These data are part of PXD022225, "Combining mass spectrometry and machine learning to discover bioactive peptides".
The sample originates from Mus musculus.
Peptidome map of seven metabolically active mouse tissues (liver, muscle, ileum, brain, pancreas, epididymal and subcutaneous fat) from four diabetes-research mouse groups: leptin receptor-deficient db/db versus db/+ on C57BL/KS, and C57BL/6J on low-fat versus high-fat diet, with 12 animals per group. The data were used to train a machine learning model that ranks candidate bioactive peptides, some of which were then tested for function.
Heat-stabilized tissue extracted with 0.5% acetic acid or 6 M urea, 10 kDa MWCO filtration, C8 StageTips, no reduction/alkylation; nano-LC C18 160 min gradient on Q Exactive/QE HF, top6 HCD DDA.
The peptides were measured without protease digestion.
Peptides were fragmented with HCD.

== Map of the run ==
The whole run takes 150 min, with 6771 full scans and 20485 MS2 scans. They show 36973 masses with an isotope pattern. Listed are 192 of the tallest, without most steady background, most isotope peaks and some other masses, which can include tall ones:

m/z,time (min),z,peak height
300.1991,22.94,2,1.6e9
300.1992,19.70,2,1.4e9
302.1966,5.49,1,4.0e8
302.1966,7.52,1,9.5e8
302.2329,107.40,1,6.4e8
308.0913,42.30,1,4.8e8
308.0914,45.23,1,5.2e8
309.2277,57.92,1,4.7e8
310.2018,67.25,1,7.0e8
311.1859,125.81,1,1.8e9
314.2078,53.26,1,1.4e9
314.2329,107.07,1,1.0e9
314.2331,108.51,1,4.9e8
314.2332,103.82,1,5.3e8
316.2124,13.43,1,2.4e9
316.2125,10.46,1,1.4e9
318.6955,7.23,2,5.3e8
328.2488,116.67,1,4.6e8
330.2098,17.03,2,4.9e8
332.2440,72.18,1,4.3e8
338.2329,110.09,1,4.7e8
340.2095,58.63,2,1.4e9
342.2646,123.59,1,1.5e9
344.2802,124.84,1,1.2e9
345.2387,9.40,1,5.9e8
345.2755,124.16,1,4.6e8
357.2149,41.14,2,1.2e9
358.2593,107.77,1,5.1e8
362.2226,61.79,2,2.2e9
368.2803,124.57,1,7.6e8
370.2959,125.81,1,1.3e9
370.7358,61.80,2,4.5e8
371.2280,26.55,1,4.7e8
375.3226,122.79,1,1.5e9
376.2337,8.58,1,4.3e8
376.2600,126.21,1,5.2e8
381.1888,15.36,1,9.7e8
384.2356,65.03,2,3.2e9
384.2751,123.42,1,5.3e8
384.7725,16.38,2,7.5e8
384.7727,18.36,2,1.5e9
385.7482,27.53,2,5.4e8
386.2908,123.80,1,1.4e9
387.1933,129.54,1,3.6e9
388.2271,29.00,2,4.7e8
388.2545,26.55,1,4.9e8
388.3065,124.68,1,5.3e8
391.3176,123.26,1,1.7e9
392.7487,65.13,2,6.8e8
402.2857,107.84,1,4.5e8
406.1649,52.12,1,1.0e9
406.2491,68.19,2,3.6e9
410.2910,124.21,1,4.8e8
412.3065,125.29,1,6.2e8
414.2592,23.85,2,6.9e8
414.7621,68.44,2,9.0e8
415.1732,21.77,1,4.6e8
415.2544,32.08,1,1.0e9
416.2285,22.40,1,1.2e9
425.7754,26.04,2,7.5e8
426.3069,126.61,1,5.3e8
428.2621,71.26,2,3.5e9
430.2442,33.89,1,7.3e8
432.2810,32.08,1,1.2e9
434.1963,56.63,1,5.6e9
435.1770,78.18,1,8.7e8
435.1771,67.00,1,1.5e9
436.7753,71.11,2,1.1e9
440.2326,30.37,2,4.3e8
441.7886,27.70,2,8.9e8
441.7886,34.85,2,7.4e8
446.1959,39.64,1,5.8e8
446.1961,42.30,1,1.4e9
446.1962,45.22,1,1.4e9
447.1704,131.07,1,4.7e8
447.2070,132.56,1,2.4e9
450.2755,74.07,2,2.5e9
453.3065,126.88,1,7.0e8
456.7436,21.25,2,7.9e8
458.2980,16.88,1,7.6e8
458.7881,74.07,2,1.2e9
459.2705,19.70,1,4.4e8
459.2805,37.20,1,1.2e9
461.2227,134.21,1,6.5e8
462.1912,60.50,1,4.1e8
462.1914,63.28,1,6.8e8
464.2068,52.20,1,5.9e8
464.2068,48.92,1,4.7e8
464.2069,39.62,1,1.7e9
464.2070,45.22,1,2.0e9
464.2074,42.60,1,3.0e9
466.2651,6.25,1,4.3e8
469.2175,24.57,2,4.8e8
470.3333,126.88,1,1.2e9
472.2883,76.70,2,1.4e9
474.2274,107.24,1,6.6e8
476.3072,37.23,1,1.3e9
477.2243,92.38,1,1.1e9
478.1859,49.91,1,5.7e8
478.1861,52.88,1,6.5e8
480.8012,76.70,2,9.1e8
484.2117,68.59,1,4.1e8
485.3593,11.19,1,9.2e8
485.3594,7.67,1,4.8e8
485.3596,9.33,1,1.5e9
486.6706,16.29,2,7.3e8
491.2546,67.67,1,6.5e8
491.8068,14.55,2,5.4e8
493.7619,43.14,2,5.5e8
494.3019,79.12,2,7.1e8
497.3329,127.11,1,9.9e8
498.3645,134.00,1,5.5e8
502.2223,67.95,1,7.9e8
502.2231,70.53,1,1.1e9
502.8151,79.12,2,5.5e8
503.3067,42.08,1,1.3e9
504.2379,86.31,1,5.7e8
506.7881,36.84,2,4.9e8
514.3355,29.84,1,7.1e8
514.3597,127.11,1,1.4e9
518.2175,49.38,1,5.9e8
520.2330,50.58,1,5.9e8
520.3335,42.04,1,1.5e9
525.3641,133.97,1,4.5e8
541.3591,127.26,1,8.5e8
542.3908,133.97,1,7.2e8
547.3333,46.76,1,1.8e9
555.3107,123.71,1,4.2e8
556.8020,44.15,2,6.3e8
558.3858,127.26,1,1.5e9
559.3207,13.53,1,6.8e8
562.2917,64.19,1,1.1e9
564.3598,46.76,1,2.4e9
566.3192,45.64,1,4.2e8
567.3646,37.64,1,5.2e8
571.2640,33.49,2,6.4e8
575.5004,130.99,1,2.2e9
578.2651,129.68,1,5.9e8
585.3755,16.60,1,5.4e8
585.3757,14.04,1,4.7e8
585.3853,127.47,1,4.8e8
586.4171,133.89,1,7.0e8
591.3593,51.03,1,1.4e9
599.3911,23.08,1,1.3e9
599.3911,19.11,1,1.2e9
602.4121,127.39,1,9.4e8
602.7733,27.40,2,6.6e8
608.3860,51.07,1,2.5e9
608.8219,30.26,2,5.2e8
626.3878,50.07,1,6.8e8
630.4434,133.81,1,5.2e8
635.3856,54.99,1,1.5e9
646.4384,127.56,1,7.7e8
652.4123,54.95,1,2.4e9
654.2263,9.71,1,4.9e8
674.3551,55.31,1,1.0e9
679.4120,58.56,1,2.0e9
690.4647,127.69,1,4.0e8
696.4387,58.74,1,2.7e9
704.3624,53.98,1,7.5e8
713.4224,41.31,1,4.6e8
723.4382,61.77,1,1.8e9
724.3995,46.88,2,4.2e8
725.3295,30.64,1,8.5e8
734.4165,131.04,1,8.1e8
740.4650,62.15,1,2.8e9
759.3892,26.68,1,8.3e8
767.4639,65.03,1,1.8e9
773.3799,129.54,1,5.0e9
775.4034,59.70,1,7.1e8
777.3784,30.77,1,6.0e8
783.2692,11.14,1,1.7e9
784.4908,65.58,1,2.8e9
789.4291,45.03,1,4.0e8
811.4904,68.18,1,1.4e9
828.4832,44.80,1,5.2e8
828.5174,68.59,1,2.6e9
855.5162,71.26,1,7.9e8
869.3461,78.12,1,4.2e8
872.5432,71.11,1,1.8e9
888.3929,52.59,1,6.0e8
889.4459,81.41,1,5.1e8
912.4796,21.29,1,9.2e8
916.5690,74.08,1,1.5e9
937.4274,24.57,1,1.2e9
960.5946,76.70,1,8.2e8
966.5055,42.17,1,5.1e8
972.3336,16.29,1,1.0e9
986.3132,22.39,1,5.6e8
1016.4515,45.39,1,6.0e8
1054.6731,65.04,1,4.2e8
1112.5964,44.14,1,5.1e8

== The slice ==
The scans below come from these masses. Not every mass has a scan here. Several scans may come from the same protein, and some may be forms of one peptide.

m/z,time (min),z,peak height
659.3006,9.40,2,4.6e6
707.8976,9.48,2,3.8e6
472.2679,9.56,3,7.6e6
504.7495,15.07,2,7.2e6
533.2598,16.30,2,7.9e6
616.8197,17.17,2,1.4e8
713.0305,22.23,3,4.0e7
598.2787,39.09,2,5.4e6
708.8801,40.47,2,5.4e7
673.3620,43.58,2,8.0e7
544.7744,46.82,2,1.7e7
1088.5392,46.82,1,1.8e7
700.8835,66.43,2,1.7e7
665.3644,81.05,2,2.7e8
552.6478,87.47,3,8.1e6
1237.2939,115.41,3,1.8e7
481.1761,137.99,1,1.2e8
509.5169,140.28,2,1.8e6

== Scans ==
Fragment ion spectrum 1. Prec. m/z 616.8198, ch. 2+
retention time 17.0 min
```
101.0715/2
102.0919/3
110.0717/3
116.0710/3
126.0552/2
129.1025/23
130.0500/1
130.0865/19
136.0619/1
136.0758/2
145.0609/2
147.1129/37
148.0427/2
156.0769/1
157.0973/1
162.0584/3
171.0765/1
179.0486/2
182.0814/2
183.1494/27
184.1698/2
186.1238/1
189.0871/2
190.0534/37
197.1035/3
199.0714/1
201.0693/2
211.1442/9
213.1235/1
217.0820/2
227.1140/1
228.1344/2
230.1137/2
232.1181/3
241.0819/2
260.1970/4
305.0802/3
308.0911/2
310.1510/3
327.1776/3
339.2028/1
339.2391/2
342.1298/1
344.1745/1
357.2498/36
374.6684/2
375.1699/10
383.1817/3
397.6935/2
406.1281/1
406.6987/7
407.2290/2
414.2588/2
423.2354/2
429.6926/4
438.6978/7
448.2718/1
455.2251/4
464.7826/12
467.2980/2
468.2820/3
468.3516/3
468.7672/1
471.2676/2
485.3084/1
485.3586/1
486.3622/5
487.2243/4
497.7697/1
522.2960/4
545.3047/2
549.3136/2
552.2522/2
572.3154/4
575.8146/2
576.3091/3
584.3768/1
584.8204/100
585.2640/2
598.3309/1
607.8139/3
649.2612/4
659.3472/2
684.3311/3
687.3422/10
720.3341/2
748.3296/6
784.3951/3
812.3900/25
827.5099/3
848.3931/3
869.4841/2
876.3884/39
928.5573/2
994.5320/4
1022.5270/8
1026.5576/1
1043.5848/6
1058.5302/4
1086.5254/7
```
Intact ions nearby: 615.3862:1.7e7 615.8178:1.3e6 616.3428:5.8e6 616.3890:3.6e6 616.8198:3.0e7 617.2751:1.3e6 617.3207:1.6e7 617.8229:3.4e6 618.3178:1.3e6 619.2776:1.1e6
Best candidate: (ac)-M(ox)DTSRVQPIK
Match probability: 0.99
Explained peaks: 101.0715: Q immonium | 129.1025: y1-H2O | 130.0865: y1-NH3 | 147.1129: y1 | 162.0584: a1 | 171.0765: int(TS-H2O) | 183.1494: int(PI-CO) | 189.0871: int(TS) | 190.0534: b1 | 199.0714: int(DT-H2O) | 211.1442: int(PI) | 217.0820: int(DT) | 228.1344: int(VQ) | 241.0819: b2-CH4SO | 260.1970: y2 | 305.0802: b2 | 339.2028: int(QPI) | 339.2391: y3-H2O | 342.1298: b3-CH4SO | 357.2498: y3 | 374.6684: b6++ | 406.1281: b3 | 414.2588: y7++ | 429.6926: b7-H2O++ | 438.6978: b7++ | 464.7826: y8++ | 467.2980: y4-H2O | 468.2820: y4-NH3 | 471.2676: int(SRVQ) | 485.3084: y4 | 487.2243: b8++ | 522.2960: y9++ | 584.3768: y5 | 584.8204: precursor-CH4SO++ | 585.2640: b5-CH4SO | 607.8139: precursor-H2O++ | 649.2612: b5 | 684.3311: b6-CH4SO | 720.3341: a6 | 748.3296: b6 | 812.3900: b7-CH4SO | 827.5099: y7 | 848.3931: a7 | 876.3884: b7 | 928.5573: y8 | 1022.5270: b9-CH4SO | 1026.5576: y9-NH3 | 1043.5848: y9 | 1058.5302: a9 | 1086.5254: b9

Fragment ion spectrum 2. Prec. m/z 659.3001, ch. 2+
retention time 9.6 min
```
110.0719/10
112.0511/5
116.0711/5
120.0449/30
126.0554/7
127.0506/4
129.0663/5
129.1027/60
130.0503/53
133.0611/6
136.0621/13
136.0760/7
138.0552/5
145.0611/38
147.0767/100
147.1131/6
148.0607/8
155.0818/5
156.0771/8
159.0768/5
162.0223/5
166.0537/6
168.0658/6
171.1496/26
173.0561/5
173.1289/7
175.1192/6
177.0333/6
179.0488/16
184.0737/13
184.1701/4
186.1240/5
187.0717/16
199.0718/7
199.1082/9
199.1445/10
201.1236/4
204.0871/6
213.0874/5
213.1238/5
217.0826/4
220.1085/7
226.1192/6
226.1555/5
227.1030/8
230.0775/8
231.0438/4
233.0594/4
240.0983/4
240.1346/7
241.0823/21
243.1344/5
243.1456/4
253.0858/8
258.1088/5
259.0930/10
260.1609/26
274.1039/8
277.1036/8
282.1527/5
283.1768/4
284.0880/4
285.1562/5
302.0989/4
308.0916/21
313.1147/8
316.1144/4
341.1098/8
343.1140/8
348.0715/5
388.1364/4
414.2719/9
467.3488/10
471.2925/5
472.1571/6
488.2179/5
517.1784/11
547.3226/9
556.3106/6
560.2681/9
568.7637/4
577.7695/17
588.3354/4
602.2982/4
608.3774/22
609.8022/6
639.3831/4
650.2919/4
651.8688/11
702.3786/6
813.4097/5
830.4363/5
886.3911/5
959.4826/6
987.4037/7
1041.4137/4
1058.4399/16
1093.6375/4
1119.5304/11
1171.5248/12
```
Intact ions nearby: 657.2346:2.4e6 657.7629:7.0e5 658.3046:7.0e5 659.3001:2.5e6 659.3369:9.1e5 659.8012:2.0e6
Best candidate: GDGEEQNKEALQ
Match probability: 0.99
Explained peaks: 129.0663: y1-H2O | 130.0503: y1-NH3 | 145.0611: a2 | 147.0767: y1 | 173.0561: b2 | 230.0775: b3 | 243.1344: y2-NH3 | 260.1609: y2 | 284.0880: int(DGE-H2O) | 302.0989: int(DGE) | 316.1144: int(GEE) | 341.1098: b4-H2O | 588.3354: y5 | 650.2919: precursor-H2O++ | 702.3786: y6 | 813.4097: y7-NH3 | 830.4363: y7 | 959.4826: y8 | 987.4037: b9 | 1041.4137: b10-NH3 | 1058.4399: b10 | 1171.5248: b11

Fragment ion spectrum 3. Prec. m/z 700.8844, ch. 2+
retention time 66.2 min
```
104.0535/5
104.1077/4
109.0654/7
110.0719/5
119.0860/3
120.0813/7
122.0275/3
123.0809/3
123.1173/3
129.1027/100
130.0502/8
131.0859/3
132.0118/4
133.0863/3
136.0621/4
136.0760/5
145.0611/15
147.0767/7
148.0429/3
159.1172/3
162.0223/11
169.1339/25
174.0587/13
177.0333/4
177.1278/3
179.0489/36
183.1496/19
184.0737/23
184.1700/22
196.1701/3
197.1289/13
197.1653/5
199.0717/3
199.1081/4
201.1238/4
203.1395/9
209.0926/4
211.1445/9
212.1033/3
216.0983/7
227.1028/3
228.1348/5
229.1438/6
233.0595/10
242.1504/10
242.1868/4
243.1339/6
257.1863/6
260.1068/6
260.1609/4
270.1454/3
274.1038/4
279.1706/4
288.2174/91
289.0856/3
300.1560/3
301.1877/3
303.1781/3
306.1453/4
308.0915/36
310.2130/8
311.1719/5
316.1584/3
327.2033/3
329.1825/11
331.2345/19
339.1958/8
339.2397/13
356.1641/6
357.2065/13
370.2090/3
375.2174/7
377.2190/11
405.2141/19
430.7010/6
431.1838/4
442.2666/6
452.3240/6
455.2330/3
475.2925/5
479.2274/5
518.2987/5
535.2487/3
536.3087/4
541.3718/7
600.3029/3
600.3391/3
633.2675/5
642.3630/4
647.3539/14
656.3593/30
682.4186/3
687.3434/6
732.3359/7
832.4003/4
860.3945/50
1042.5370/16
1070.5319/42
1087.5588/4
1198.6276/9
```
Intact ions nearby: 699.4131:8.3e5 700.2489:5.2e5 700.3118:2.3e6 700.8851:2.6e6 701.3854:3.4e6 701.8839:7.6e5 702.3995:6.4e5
Best candidate: (ac)-MDTSRVQPIKLA
Match probability: 0.99
Explained peaks: 104.0535: M immonium | 174.0587: b1 | 203.1395: y2 | 289.0856: b2 | 331.2345: y3 | 339.2397: int(PIK) | 430.7010: b7++ | 452.3240: int(PIKL) | 479.2274: b8++ | 541.3718: y5 | 633.2675: b5 | 647.3539: b11-H2O++ | 656.3593: b11++ | 732.3359: b6 | 832.4003: a7 | 860.3945: b7 | 1042.5370: a9 | 1070.5319: b9 | 1198.6276: b10

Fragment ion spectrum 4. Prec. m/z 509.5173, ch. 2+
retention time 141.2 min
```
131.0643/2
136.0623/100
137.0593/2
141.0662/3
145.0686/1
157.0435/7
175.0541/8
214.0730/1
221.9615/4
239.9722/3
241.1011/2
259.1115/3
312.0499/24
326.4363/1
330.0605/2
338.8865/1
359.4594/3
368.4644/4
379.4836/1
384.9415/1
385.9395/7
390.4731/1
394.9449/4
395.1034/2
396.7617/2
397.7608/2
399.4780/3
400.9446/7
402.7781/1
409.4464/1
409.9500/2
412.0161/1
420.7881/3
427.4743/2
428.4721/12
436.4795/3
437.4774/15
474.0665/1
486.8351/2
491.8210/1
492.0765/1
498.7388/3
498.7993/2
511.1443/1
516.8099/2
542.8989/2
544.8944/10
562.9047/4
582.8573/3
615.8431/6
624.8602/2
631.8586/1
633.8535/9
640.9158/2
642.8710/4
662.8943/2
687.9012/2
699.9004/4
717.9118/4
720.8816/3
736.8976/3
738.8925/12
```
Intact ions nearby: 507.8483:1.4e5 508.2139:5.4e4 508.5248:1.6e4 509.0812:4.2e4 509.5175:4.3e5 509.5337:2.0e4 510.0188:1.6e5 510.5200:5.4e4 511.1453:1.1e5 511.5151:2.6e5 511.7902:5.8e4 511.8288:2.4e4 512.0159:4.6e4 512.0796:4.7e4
Best candidate: none found

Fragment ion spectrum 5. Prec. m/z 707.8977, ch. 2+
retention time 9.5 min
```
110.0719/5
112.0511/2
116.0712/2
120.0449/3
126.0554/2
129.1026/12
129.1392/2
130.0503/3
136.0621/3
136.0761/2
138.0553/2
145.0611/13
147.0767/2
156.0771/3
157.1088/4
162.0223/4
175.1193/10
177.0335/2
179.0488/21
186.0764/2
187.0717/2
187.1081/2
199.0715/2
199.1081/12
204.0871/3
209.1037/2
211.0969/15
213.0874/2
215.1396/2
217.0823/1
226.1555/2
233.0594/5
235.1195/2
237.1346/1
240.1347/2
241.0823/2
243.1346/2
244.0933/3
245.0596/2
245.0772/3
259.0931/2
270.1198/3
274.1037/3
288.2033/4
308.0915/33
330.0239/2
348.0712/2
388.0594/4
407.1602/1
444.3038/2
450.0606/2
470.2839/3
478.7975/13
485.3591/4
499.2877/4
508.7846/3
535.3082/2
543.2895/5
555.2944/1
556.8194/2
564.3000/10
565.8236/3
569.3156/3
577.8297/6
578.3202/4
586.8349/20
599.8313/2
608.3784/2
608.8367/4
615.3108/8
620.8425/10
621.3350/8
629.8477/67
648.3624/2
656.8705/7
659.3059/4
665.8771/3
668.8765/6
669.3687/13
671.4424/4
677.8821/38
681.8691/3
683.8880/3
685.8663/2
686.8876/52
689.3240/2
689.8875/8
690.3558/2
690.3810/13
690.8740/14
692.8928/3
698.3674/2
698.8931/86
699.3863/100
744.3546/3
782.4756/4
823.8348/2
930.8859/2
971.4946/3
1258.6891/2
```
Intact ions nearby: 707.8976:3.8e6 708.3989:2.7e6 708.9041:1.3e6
Best candidate: LESEREARRLR
Match probability: 0.99
Explained peaks: 157.1088: y1-H2O | 175.1193: y1 | 215.1396: a2 | 243.1346: b2 | 288.2033: y2 | 444.3038: y3 | 470.2839: y7-NH3++ | 478.7975: y7++ | 555.2944: b9-H2O++ | 564.3000: b9++ | 577.8297: y9-H2O++ | 578.3202: y9-NH3++ | 586.8349: y9++ | 615.3108: b5 | 620.8425: b10++ | 671.4424: y5 | 698.8931: precursor-H2O++ | 699.3863: precursor-NH3++ | 744.3546: b6 | 782.4756: y6-H2O | 971.4946: b8

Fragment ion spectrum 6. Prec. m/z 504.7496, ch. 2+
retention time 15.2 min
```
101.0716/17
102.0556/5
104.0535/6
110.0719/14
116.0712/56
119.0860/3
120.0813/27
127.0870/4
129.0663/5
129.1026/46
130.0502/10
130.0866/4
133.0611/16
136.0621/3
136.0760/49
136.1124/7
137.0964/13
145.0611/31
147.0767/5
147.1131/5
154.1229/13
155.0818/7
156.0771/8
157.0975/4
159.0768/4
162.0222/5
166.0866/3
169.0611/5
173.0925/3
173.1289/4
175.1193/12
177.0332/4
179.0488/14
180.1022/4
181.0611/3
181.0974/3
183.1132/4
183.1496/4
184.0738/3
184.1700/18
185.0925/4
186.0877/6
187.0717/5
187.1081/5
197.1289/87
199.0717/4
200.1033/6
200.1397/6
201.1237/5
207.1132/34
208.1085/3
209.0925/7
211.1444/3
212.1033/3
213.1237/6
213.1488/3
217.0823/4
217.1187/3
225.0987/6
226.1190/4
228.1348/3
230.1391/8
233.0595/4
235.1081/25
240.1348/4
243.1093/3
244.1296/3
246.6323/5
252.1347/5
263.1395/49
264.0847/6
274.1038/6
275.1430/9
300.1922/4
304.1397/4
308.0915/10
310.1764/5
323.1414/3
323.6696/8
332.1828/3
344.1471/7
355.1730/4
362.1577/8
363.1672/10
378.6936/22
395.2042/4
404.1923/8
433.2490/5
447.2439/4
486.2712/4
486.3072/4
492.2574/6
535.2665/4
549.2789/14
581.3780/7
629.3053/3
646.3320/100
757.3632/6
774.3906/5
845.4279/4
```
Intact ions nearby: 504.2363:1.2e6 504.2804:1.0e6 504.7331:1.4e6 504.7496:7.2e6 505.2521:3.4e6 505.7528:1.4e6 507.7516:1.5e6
Best candidate: YAQPGPGYR
Match probability: 0.99
Explained peaks: 101.0716: Q immonium | 136.0760: Y immonium | 175.1193: y1 | 207.1132: a2 | 212.1033: int(GPG) | 235.1081: b2 | 246.6323: y4++ | 252.1347: int(PGP) | 275.1430: y5++ | 323.6696: y6++ | 363.1672: b3 | 395.2042: y3 | 492.2574: y4 | 549.2789: y5 | 629.3053: y6-NH3 | 646.3320: y6 | 757.3632: y7-NH3 | 774.3906: y7 | 845.4279: y8

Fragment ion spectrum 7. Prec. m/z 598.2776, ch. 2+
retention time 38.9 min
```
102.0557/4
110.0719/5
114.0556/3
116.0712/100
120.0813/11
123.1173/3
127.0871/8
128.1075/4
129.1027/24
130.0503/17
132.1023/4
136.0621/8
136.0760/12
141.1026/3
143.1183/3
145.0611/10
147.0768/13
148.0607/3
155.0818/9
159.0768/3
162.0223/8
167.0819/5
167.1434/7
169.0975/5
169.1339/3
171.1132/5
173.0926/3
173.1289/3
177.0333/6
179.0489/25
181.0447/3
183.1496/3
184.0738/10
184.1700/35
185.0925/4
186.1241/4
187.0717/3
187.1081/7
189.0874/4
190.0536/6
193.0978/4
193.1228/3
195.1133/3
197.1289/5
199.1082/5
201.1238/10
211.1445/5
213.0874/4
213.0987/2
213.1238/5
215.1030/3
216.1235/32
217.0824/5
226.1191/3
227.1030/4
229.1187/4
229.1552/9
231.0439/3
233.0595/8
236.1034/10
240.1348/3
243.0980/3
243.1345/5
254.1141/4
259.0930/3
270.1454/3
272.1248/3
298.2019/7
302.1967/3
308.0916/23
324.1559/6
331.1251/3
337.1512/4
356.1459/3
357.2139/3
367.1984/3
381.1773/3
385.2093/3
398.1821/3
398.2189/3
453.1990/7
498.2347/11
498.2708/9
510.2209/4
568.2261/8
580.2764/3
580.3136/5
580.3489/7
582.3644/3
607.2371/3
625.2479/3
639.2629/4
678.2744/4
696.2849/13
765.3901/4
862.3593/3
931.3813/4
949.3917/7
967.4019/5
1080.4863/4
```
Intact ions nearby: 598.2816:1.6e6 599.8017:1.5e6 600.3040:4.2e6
Best candidate: GPPEEDAPSSLP
Match probability: 0.99
Explained peaks: 102.0557: E immonium | 116.0712: y1 | 127.0871: a2 | 155.0818: b2 | 211.1445: y2-H2O | 229.1552: y2 | 254.1141: int(PSS-H2O) | 272.1248: int(PSS) | 324.1559: int(PPE) | 356.1459: int(PEE) | 381.1773: b4 | 385.2093: y4-H2O | 453.1990: int(PPEE) | 510.2209: b5 | 568.2261: int(PPEED) | 607.2371: b6-H2O | 625.2479: b6 | 639.2629: int(PPEEDA) | 678.2744: b7-H2O | 696.2849: b7 | 862.3593: b9-H2O | 949.3917: b10-H2O | 967.4019: b10 | 1080.4863: b11

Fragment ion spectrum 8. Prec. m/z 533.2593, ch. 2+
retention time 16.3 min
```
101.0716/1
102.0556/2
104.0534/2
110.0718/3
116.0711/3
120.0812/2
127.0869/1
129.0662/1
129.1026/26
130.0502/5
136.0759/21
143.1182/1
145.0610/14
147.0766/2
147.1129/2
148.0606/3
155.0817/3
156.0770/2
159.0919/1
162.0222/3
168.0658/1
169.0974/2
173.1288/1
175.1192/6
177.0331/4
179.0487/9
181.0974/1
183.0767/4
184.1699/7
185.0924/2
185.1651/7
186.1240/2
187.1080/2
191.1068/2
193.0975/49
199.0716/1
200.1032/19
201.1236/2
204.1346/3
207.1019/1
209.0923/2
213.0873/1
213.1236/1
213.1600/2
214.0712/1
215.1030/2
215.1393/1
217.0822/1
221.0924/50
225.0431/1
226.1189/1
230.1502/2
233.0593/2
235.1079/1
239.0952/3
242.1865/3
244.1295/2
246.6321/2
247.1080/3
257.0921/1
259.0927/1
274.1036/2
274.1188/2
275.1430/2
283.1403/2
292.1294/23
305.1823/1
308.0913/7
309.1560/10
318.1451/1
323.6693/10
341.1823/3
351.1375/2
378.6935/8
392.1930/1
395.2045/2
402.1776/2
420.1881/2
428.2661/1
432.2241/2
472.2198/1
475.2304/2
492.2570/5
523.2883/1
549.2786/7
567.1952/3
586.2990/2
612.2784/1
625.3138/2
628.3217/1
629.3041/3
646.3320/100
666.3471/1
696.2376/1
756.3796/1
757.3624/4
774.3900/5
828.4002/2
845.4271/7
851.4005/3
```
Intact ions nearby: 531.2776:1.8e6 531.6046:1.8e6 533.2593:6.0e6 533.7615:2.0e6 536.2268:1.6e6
Relative to scan 6, this peptide measures about 57.02 Da heavier. The peaks in common include that scan's y3, y4, y5, y5++, y6, y6++, y7 and y8. Moved by the same mass: that scan's b2 to 292.1294 (b3 here), b3 to 420.1881 (b4 here).
Best candidate: GYAQPGPGYR
Match probability: 0.99
Explained peaks: 101.0716: Q immonium | 127.0869: int(PG-CO) | 136.0759: Y immonium | 155.0817: int(PG) | 175.1192: y1 | 193.0975: a2 | 200.1032: int(AQ) | 221.0924: b2 | 226.1189: int(QP) | 235.1079: int(YA) | 274.1188: b3-H2O | 275.1430: y5++ | 283.1403: int(QPG) | 292.1294: b3 | 309.1560: int(PGPG) | 318.1451: int(PGY) | 323.6693: y6++ | 392.1930: a4 | 395.2045: y3 | 402.1776: b4-H2O | 420.1881: b4 | 472.2198: int(PGPGY) | 475.2304: y4-NH3 | 492.2570: y4 | 549.2786: y5 | 629.3041: y6-NH3 | 646.3320: y6 | 757.3624: y7-NH3 | 774.3900: y7 | 828.4002: y8-NH3 | 845.4271: y8

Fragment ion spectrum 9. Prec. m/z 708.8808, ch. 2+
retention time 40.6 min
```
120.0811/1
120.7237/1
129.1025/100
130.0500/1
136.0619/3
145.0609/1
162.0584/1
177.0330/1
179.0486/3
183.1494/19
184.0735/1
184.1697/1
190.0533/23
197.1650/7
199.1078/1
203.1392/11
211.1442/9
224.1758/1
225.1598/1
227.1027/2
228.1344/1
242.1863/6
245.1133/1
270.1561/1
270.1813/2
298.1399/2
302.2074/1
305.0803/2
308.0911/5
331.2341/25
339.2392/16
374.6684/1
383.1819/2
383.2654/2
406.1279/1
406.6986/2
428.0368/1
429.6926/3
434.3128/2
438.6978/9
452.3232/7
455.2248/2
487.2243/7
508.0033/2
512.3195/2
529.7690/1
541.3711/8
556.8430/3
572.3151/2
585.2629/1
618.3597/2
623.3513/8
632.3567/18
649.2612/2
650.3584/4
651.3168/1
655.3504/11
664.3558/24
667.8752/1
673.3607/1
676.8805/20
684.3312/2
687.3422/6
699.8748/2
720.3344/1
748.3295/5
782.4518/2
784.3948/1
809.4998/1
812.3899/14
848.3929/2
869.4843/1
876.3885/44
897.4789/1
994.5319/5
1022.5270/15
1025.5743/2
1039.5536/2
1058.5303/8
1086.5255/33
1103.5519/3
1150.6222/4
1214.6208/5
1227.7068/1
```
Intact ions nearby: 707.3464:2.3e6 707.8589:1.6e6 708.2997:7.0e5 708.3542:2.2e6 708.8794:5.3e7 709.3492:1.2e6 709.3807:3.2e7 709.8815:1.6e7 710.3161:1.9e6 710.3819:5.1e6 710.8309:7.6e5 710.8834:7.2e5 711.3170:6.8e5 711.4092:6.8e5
Relative to scan 3, this peptide measures about 15.99 Da heavier. Recurring here: scan 3's y2, y3 and y5. Moved by the same mass: scan 3's b1 to 190.0533, b2 to 305.0803, b5 to 649.2612, b6 to 748.3295, b7 to 876.3885.
Best candidate: (ac)-M(ox)DTSRVQPIKLA
Match probability: 0.99
Explained peaks: 162.0584: a1 | 190.0533: b1 | 203.1392: y2 | 305.0803: b2 | 331.2341: y3 | 339.2392: int(PIK) | 374.6684: b6++ | 406.1279: b3 | 429.6926: b7-H2O++ | 438.6978: b7++ | 452.3232: int(PIKL) | 487.2243: b8++ | 541.3711: y5 | 556.8430: y10++ | 585.2629: b5-CH4SO | 649.2612: b5 | 655.3504: b11-H2O++ | 664.3558: b11++ | 676.8805: precursor-CH4SO++ | 684.3312: b6-CH4SO | 699.8748: precursor-H2O++ | 720.3344: a6 | 748.3295: b6 | 812.3899: b7-CH4SO | 848.3929: a7 | 876.3885: b7 | 1022.5270: b9-CH4SO | 1058.5303: a9 | 1086.5255: b9 | 1150.6222: b10-CH4SO | 1214.6208: b10 | 1227.7068: y11

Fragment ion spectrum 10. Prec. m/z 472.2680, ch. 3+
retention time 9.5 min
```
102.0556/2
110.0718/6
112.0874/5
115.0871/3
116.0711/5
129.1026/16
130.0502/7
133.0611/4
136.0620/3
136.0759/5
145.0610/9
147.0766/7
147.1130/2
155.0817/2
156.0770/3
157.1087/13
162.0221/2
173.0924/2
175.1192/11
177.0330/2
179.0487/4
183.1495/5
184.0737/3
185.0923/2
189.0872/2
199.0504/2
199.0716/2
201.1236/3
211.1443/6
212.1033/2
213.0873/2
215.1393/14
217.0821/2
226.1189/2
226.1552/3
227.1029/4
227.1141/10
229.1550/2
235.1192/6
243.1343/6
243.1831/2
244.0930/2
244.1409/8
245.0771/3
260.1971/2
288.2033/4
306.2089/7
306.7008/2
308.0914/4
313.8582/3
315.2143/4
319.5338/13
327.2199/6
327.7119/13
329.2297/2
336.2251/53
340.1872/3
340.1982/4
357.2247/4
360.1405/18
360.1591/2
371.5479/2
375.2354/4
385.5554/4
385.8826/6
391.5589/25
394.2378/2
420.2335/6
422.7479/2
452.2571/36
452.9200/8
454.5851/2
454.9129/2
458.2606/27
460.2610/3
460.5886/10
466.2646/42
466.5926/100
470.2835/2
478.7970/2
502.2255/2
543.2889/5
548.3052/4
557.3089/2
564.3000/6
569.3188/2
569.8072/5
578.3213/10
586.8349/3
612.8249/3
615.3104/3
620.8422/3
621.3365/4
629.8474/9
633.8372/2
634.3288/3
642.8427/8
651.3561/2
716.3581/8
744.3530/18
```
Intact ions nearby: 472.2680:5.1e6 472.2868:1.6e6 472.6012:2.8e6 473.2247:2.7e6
Same neutral mass as scan 5, in a different charge state and at about the same time. Recurring here: scan 5's b5, b6, b9++, b10++, y1, y2, y7++ and y9++.
Best candidate: LESEREARRLR
Match probability: 0.99
Explained peaks: 102.0556: E immonium | 112.0874: R-NH3 immonium | 157.1087: y1-H2O | 175.1192: y1 | 189.0872: int(ES-CO) | 199.0716: int(ES-H2O) | 215.1393: a2 | 217.0821: int(ES) | 243.1343: b2 | 288.2033: y2 | 327.7119: y5-NH3++ | 336.2251: y5++ | 391.5589: y9+++ | 466.2646: precursor-H2O+++ | 466.5926: precursor-NH3+++ | 470.2835: y7-NH3++ | 478.7970: y7++ | 502.2255: int(ESER) | 564.3000: b9++ | 578.3213: y9-NH3++ | 586.8349: y9++ | 615.3104: b5 | 620.8422: b10++ | 642.8427: y10-NH3++ | 651.3561: y10++ | 716.3581: a6 | 744.3530: b6

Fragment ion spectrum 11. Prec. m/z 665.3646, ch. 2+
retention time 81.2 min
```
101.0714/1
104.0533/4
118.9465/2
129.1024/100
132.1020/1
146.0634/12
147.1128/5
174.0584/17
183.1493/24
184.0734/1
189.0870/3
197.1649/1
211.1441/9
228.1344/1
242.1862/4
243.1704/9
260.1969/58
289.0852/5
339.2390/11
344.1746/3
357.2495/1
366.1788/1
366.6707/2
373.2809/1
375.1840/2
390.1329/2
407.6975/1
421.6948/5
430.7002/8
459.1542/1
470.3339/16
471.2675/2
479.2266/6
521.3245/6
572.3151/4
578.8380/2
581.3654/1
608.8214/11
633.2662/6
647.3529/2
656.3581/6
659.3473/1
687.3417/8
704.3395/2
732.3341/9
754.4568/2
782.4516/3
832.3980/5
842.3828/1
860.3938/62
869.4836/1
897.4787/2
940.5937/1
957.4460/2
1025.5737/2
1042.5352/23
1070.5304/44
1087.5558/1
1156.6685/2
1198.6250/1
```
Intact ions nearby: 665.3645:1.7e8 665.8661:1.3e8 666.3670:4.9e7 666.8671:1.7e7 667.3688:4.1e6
Compared with scan 3, this peptide measures about 71.04 Da lighter. Recurring here: scan 3's b2, b5, b6, b7, b7++, b8++, b9 and b10. Shifted by that mass: that scan's y2 to 132.1020 (y1 here), y3 to 260.1969 (y2 here), y5 to 470.3339 (y4 here).
Best candidate: (ac)-MDTSRVQPIKL
Match probability: 0.99
Explained peaks: 101.0714: Q immonium | 104.0533: M immonium | 132.1020: y1 | 146.0634: a1 | 174.0584: b1 | 183.1493: int(PI-CO) | 189.0870: int(TS) | 211.1441: int(PI) | 228.1344: int(VQ) | 242.1862: y2-H2O | 243.1704: y2-NH3 | 260.1969: y2 | 289.0852: b2 | 339.2390: int(PIK) | 366.6707: b6++ | 373.2809: y3 | 390.1329: b3 | 421.6948: b7-H2O++ | 430.7002: b7++ | 459.1542: b4-H2O | 470.3339: y4 | 471.2675: int(SRVQ) | 479.2266: b8++ | 521.3245: y9++ | 578.8380: y10++ | 581.3654: y5-NH3 | 633.2662: b5 | 656.3581: precursor-H2O++ | 704.3395: a6 | 732.3341: b6 | 832.3980: a7 | 842.3828: b7-H2O | 860.3938: b7 | 940.5937: y8 | 957.4460: b8 | 1042.5352: a9 | 1070.5304: b9 | 1156.6685: y10 | 1198.6250: b10

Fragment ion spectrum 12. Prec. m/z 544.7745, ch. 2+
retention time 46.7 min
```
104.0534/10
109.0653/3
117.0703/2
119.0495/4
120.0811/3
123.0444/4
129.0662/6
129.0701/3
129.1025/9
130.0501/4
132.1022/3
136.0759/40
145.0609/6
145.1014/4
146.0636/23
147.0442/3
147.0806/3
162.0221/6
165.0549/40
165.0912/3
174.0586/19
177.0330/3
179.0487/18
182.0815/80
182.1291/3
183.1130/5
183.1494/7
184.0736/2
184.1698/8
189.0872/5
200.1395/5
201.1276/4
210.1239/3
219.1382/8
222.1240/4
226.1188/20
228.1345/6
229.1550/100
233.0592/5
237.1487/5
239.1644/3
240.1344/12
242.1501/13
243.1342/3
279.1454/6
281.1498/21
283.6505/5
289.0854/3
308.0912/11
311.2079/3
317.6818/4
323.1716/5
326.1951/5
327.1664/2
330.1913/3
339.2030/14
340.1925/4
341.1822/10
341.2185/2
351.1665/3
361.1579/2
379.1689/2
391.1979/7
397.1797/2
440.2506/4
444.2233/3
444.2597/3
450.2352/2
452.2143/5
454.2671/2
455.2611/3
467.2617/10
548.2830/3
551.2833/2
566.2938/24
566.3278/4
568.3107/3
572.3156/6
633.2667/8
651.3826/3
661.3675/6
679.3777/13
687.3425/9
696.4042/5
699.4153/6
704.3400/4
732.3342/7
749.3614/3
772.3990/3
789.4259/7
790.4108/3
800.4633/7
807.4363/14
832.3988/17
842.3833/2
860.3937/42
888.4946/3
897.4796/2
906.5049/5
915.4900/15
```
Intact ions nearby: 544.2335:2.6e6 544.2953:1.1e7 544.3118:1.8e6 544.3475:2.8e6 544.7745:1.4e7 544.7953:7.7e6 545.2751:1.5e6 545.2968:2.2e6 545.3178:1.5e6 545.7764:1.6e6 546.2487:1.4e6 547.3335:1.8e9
Compared with scan 11, this peptide measures about 241.18 Da lighter. Recurring here: scan 11's b1, b2, b5, b6, b7 and y1. Shifted by that mass: scan 11's y4 to 229.1550 (y2 here), y8 to 699.4153 (y6 here), y10 to 915.4900 (y8 here).
Best candidate: (ac)-MDTSRVQPI
Match probability: 0.99
Explained peaks: 104.0534: M immonium | 132.1022: y1 | 146.0636: a1 | 174.0586: b1 | 229.1550: y2 | 289.0854: b2 | 339.2030: y3-H2O | 444.2597: int(TSRV) | 633.2667: b5 | 699.4153: y6 | 704.3400: a6 | 732.3342: b6 | 800.4633: y7 | 832.3988: a7 | 842.3833: b7-H2O | 860.3937: b7 | 897.4796: y8-H2O | 915.4900: y8

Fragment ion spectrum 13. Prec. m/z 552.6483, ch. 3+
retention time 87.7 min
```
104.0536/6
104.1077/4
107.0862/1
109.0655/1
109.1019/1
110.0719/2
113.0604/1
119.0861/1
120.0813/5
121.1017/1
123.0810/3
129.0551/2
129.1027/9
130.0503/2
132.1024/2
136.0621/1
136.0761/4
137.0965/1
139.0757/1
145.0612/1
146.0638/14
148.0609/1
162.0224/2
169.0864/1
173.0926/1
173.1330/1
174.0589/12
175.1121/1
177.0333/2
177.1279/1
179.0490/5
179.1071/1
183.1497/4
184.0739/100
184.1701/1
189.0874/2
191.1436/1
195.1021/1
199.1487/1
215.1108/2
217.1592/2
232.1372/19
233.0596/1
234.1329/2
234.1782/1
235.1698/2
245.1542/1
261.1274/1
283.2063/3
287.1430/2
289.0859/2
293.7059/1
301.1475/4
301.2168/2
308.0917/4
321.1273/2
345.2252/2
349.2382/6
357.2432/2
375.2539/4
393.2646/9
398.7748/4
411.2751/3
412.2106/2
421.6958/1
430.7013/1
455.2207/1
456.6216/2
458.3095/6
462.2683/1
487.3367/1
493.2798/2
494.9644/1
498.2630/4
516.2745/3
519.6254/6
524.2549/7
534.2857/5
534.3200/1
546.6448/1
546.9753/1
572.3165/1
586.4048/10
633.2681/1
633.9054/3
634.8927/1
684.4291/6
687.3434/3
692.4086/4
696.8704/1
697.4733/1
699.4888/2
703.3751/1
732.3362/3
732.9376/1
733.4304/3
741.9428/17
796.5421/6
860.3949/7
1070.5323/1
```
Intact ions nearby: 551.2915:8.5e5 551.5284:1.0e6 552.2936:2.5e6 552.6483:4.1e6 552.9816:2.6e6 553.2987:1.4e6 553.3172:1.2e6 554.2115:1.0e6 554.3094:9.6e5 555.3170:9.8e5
Against scan 3, the neutral mass is about 255.17 Da heavier. The peaks in common include that scan's b1, b2, b5, b6, b7, b7++ and b9. Shifted by that mass: scan 3's y2 to 458.3095 (y4 here), y3 to 586.4048 (y5 here), y5 to 796.5421 (y7 here).
Best candidate: (ac)-MDTSRVQPIKLARV
Match probability: 0.99
Explained peaks: 104.0536: M immonium | 146.0638: a1 | 174.0589: b1 | 289.0859: b2 | 293.7059: y5++ | 345.2252: y3 | 398.7748: y7++ | 421.6958: b7-H2O++ | 430.7013: b7++ | 456.6216: y12+++ | 458.3095: y4 | 494.9644: y13+++ | 546.6448: precursor-H2O+++ | 546.9753: precursor-NH3+++ | 586.4048: y5 | 633.2681: b5 | 633.9054: y11++ | 684.4291: y12++ | 699.4888: y6 | 732.3362: b6 | 732.9376: y13-H2O++ | 733.4304: y13-NH3++ | 741.9428: y13++ | 796.5421: y7 | 860.3949: b7 | 1070.5323: b9

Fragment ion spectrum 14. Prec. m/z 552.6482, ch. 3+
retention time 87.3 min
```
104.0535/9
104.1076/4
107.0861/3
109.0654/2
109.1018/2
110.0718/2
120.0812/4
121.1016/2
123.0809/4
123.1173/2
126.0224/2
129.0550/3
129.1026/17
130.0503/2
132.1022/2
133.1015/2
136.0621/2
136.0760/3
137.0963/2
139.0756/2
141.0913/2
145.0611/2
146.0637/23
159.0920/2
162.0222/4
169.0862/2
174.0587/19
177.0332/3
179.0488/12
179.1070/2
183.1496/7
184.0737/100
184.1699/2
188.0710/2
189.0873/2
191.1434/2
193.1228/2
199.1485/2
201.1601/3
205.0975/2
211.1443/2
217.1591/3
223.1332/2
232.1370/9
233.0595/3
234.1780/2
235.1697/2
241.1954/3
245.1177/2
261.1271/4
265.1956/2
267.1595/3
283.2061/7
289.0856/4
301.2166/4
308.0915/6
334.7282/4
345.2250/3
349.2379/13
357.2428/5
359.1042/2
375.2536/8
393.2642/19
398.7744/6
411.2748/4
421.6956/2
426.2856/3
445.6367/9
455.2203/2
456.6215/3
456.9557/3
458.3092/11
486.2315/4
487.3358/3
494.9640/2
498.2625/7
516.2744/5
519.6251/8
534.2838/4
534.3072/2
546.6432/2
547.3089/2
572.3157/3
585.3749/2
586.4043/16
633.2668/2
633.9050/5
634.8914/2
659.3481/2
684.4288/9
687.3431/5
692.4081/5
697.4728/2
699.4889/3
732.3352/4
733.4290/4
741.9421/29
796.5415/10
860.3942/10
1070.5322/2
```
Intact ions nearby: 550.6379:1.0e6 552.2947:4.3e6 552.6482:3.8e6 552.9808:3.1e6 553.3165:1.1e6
Same precursor as scan 13 and at about the same time. The peaks in common include scan 13's y6, y7, y7++, y11++, y12++, y12+++, y13++ and y13+++.
Best candidate: (ac)-MDTSRVQPIKLARV
Match probability: 0.99
Explained peaks: 104.0535: M immonium | 146.0637: a1 | 174.0587: b1 | 289.0856: b2 | 345.2250: y3 | 398.7744: y7++ | 421.6956: b7-H2O++ | 456.6215: y12+++ | 456.9557: y12+++ M+1 | 458.3092: y4 | 494.9640: y13+++ | 546.6432: precursor-H2O+++ | 586.4043: y5 | 633.2668: b5 | 633.9050: y11++ | 684.4288: y12++ | 699.4889: y6 | 732.3352: b6 | 733.4290: y13-NH3++ | 741.9421: y13++ | 796.5415: y7 | 860.3942: b7 | 1070.5322: b9

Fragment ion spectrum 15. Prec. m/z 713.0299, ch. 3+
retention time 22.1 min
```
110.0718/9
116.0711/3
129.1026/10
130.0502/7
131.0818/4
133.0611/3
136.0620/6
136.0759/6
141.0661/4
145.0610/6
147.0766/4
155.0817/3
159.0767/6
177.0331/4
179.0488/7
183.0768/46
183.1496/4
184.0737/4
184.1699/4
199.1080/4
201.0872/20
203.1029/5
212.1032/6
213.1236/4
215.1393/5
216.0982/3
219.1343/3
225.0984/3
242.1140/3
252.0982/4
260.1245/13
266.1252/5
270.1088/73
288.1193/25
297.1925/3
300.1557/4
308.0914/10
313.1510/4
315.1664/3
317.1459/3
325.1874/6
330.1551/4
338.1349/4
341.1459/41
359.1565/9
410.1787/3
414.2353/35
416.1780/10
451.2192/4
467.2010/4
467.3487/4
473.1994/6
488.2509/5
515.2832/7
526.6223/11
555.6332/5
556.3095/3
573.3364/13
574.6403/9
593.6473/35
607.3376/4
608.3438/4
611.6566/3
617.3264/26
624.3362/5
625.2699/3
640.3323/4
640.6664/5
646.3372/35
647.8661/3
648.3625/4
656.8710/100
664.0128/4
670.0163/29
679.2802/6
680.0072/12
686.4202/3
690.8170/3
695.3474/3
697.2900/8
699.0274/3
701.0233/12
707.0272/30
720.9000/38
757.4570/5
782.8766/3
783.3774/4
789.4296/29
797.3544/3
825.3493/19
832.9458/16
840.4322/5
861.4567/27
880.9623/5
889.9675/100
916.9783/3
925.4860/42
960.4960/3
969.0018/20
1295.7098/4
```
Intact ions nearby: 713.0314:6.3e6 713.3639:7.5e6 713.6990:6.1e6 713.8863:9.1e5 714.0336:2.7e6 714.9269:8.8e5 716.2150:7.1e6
Best candidate: (ac)-SASAGGSHQPSQSRAIPTRTV
Match probability: 0.99
Explained peaks: 110.0718: H immonium | 130.0502: b1 | 131.0818: int(AS-CO) | 141.0661: int(AS-H2O) | 145.0610: int(GS) | 159.0767: int(AS) | 183.0768: b2-H2O | 199.1080: int(PT) | 201.0872: b2 | 216.0982: int(SQ) | 219.1343: y2 | 225.0984: int(SH) | 260.1245: a3 | 266.1252: int(HQ) | 270.1088: b3-H2O | 288.1193: b3 | 313.1510: int(QPS) | 341.1459: b4-H2O | 359.1565: b4 | 410.1787: int(GSHQ) | 416.1780: b5 | 473.1994: b6 | 556.3095: y5-NH3 | 573.3364: y5 | 608.3438: y11++ | 617.3264: y18+++ | 646.3372: y19+++ | 647.8661: y12-H2O++ | 648.3625: y12-NH3++ | 656.8710: y12++ | 670.0163: y20+++ | 679.2802: b8-H2O | 686.4202: y6 | 690.8170: b14++ | 697.2900: b8 | 707.0272: precursor-H2O+++ | 720.9000: y13++ | 757.4570: y7 | 782.8766: b16++ | 783.3774: b16++ M+1 | 789.4296: y14++ | 797.3544: a9 | 825.3493: b9 | 832.9458: y15++ | 861.4567: y16++ | 880.9623: y17-H2O++ | 889.9675: y17++ | 916.9783: y18-NH3++ | 925.4860: y18++ | 960.4960: y19-NH3++ | 969.0018: y19++ | 1295.7098: y12-NH3

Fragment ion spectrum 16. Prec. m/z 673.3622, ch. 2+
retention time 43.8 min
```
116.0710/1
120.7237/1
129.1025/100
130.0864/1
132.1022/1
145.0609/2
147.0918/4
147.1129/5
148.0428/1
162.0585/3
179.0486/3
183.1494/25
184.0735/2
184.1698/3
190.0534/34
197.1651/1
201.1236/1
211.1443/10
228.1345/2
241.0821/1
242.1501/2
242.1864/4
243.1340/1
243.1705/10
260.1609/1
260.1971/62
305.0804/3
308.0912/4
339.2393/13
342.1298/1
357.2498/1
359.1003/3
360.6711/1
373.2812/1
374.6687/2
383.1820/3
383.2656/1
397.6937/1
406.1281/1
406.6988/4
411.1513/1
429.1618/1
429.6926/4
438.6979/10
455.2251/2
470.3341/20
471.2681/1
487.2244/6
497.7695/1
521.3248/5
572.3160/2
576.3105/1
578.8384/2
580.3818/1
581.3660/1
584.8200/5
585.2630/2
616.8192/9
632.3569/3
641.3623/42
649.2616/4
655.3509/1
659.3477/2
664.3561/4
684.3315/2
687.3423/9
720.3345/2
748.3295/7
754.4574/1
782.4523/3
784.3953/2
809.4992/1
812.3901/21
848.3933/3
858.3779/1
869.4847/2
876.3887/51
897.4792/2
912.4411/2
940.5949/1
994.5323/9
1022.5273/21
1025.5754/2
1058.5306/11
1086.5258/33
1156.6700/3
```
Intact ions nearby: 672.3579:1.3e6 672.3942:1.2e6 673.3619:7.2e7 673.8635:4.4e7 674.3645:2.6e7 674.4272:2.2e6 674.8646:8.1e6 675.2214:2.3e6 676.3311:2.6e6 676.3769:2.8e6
Against scan 11, this peptide measures about 16.00 Da heavier. Shared peaks include that scan's y1, y2, y3, y4, y8, y9++, y10 and y10++. Shifted by that mass: scan 11's b1 to 190.0534, b2 to 305.0804, b3 to 406.1281, b5 to 649.2616, b6 to 748.3295.
Best candidate: (ac)-M(ox)DTSRVQPIKL
Match probability: 0.99
Explained peaks: 132.1022: y1 | 162.0585: a1 | 183.1494: int(PI-CO) | 190.0534: b1 | 211.1443: int(PI) | 228.1345: int(VQ) | 241.0821: b2-CH4SO | 242.1864: y2-H2O | 243.1705: y2-NH3 | 260.1971: y2 | 305.0804: b2 | 339.2393: int(PIK) | 342.1298: b3-CH4SO | 373.2812: y3 | 374.6687: b6++ | 406.1281: b3 | 429.1618: b4-CH4SO | 429.6926: b7-H2O++ | 438.6979: b7++ | 470.3341: y4 | 471.2681: int(SRVQ) | 487.2244: b8++ | 521.3248: y9++ | 578.8384: y10++ | 581.3660: y5-NH3 | 585.2630: b5-CH4SO | 641.3623: precursor-CH4SO++ | 649.2616: b5 | 664.3561: precursor-H2O++ | 684.3315: b6-CH4SO | 720.3345: a6 | 748.3295: b6 | 812.3901: b7-CH4SO | 848.3933: a7 | 858.3779: b7-H2O | 876.3887: b7 | 940.5949: y8 | 1022.5273: b9-CH4SO | 1058.5306: a9 | 1086.5258: b9 | 1156.6700: y10

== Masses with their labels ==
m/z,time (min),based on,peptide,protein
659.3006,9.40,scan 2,GDGEEQNKEALQ,Ywhae
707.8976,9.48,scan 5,LESEREARRLR,Rps28
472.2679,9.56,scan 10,LESEREARRLR,Rps28
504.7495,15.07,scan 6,YAQPGPGYR,Tfg
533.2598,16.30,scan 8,GYAQPGPGYR,Tfg
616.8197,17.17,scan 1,(ac)-M(ox)DTSRVQPIK,Rps28
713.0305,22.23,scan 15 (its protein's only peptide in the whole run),(ac)-SASAGGSHQPSQSRAIPTRTV,Eif4ebp2 (rests on one peptide)
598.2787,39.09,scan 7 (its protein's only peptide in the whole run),GPPEEDAPSSLP,Mrps18b (rests on one peptide)
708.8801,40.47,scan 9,(ac)-M(ox)DTSRVQPIKLA,Rps28
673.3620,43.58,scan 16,(ac)-M(ox)DTSRVQPIKL,Rps28
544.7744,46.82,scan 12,(ac)-MDTSRVQPI,Rps28
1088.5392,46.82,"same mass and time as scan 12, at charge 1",(ac)-MDTSRVQPI,Rps28
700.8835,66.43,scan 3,(ac)-MDTSRVQPIKLA,Rps28
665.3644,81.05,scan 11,(ac)-MDTSRVQPIKL,Rps28
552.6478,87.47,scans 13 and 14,(ac)-MDTSRVQPIKLARV,Rps28
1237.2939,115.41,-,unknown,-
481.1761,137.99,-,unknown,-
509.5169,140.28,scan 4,unknown,-

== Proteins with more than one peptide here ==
- Scans 1, 3, 5, 9, 10, 11, 12, 13, 14 and 16: 6 peptides of Small ribosomal subunit protein eS28 (Rps28, P62858). These scans cover residues 1-14 and 59-69 of its 69 residues.
- Scans 6 and 8: 2 peptides of TFG protein (Tfg, Q9Z1A1). These scans cover residues 388-397 of its 397 residues.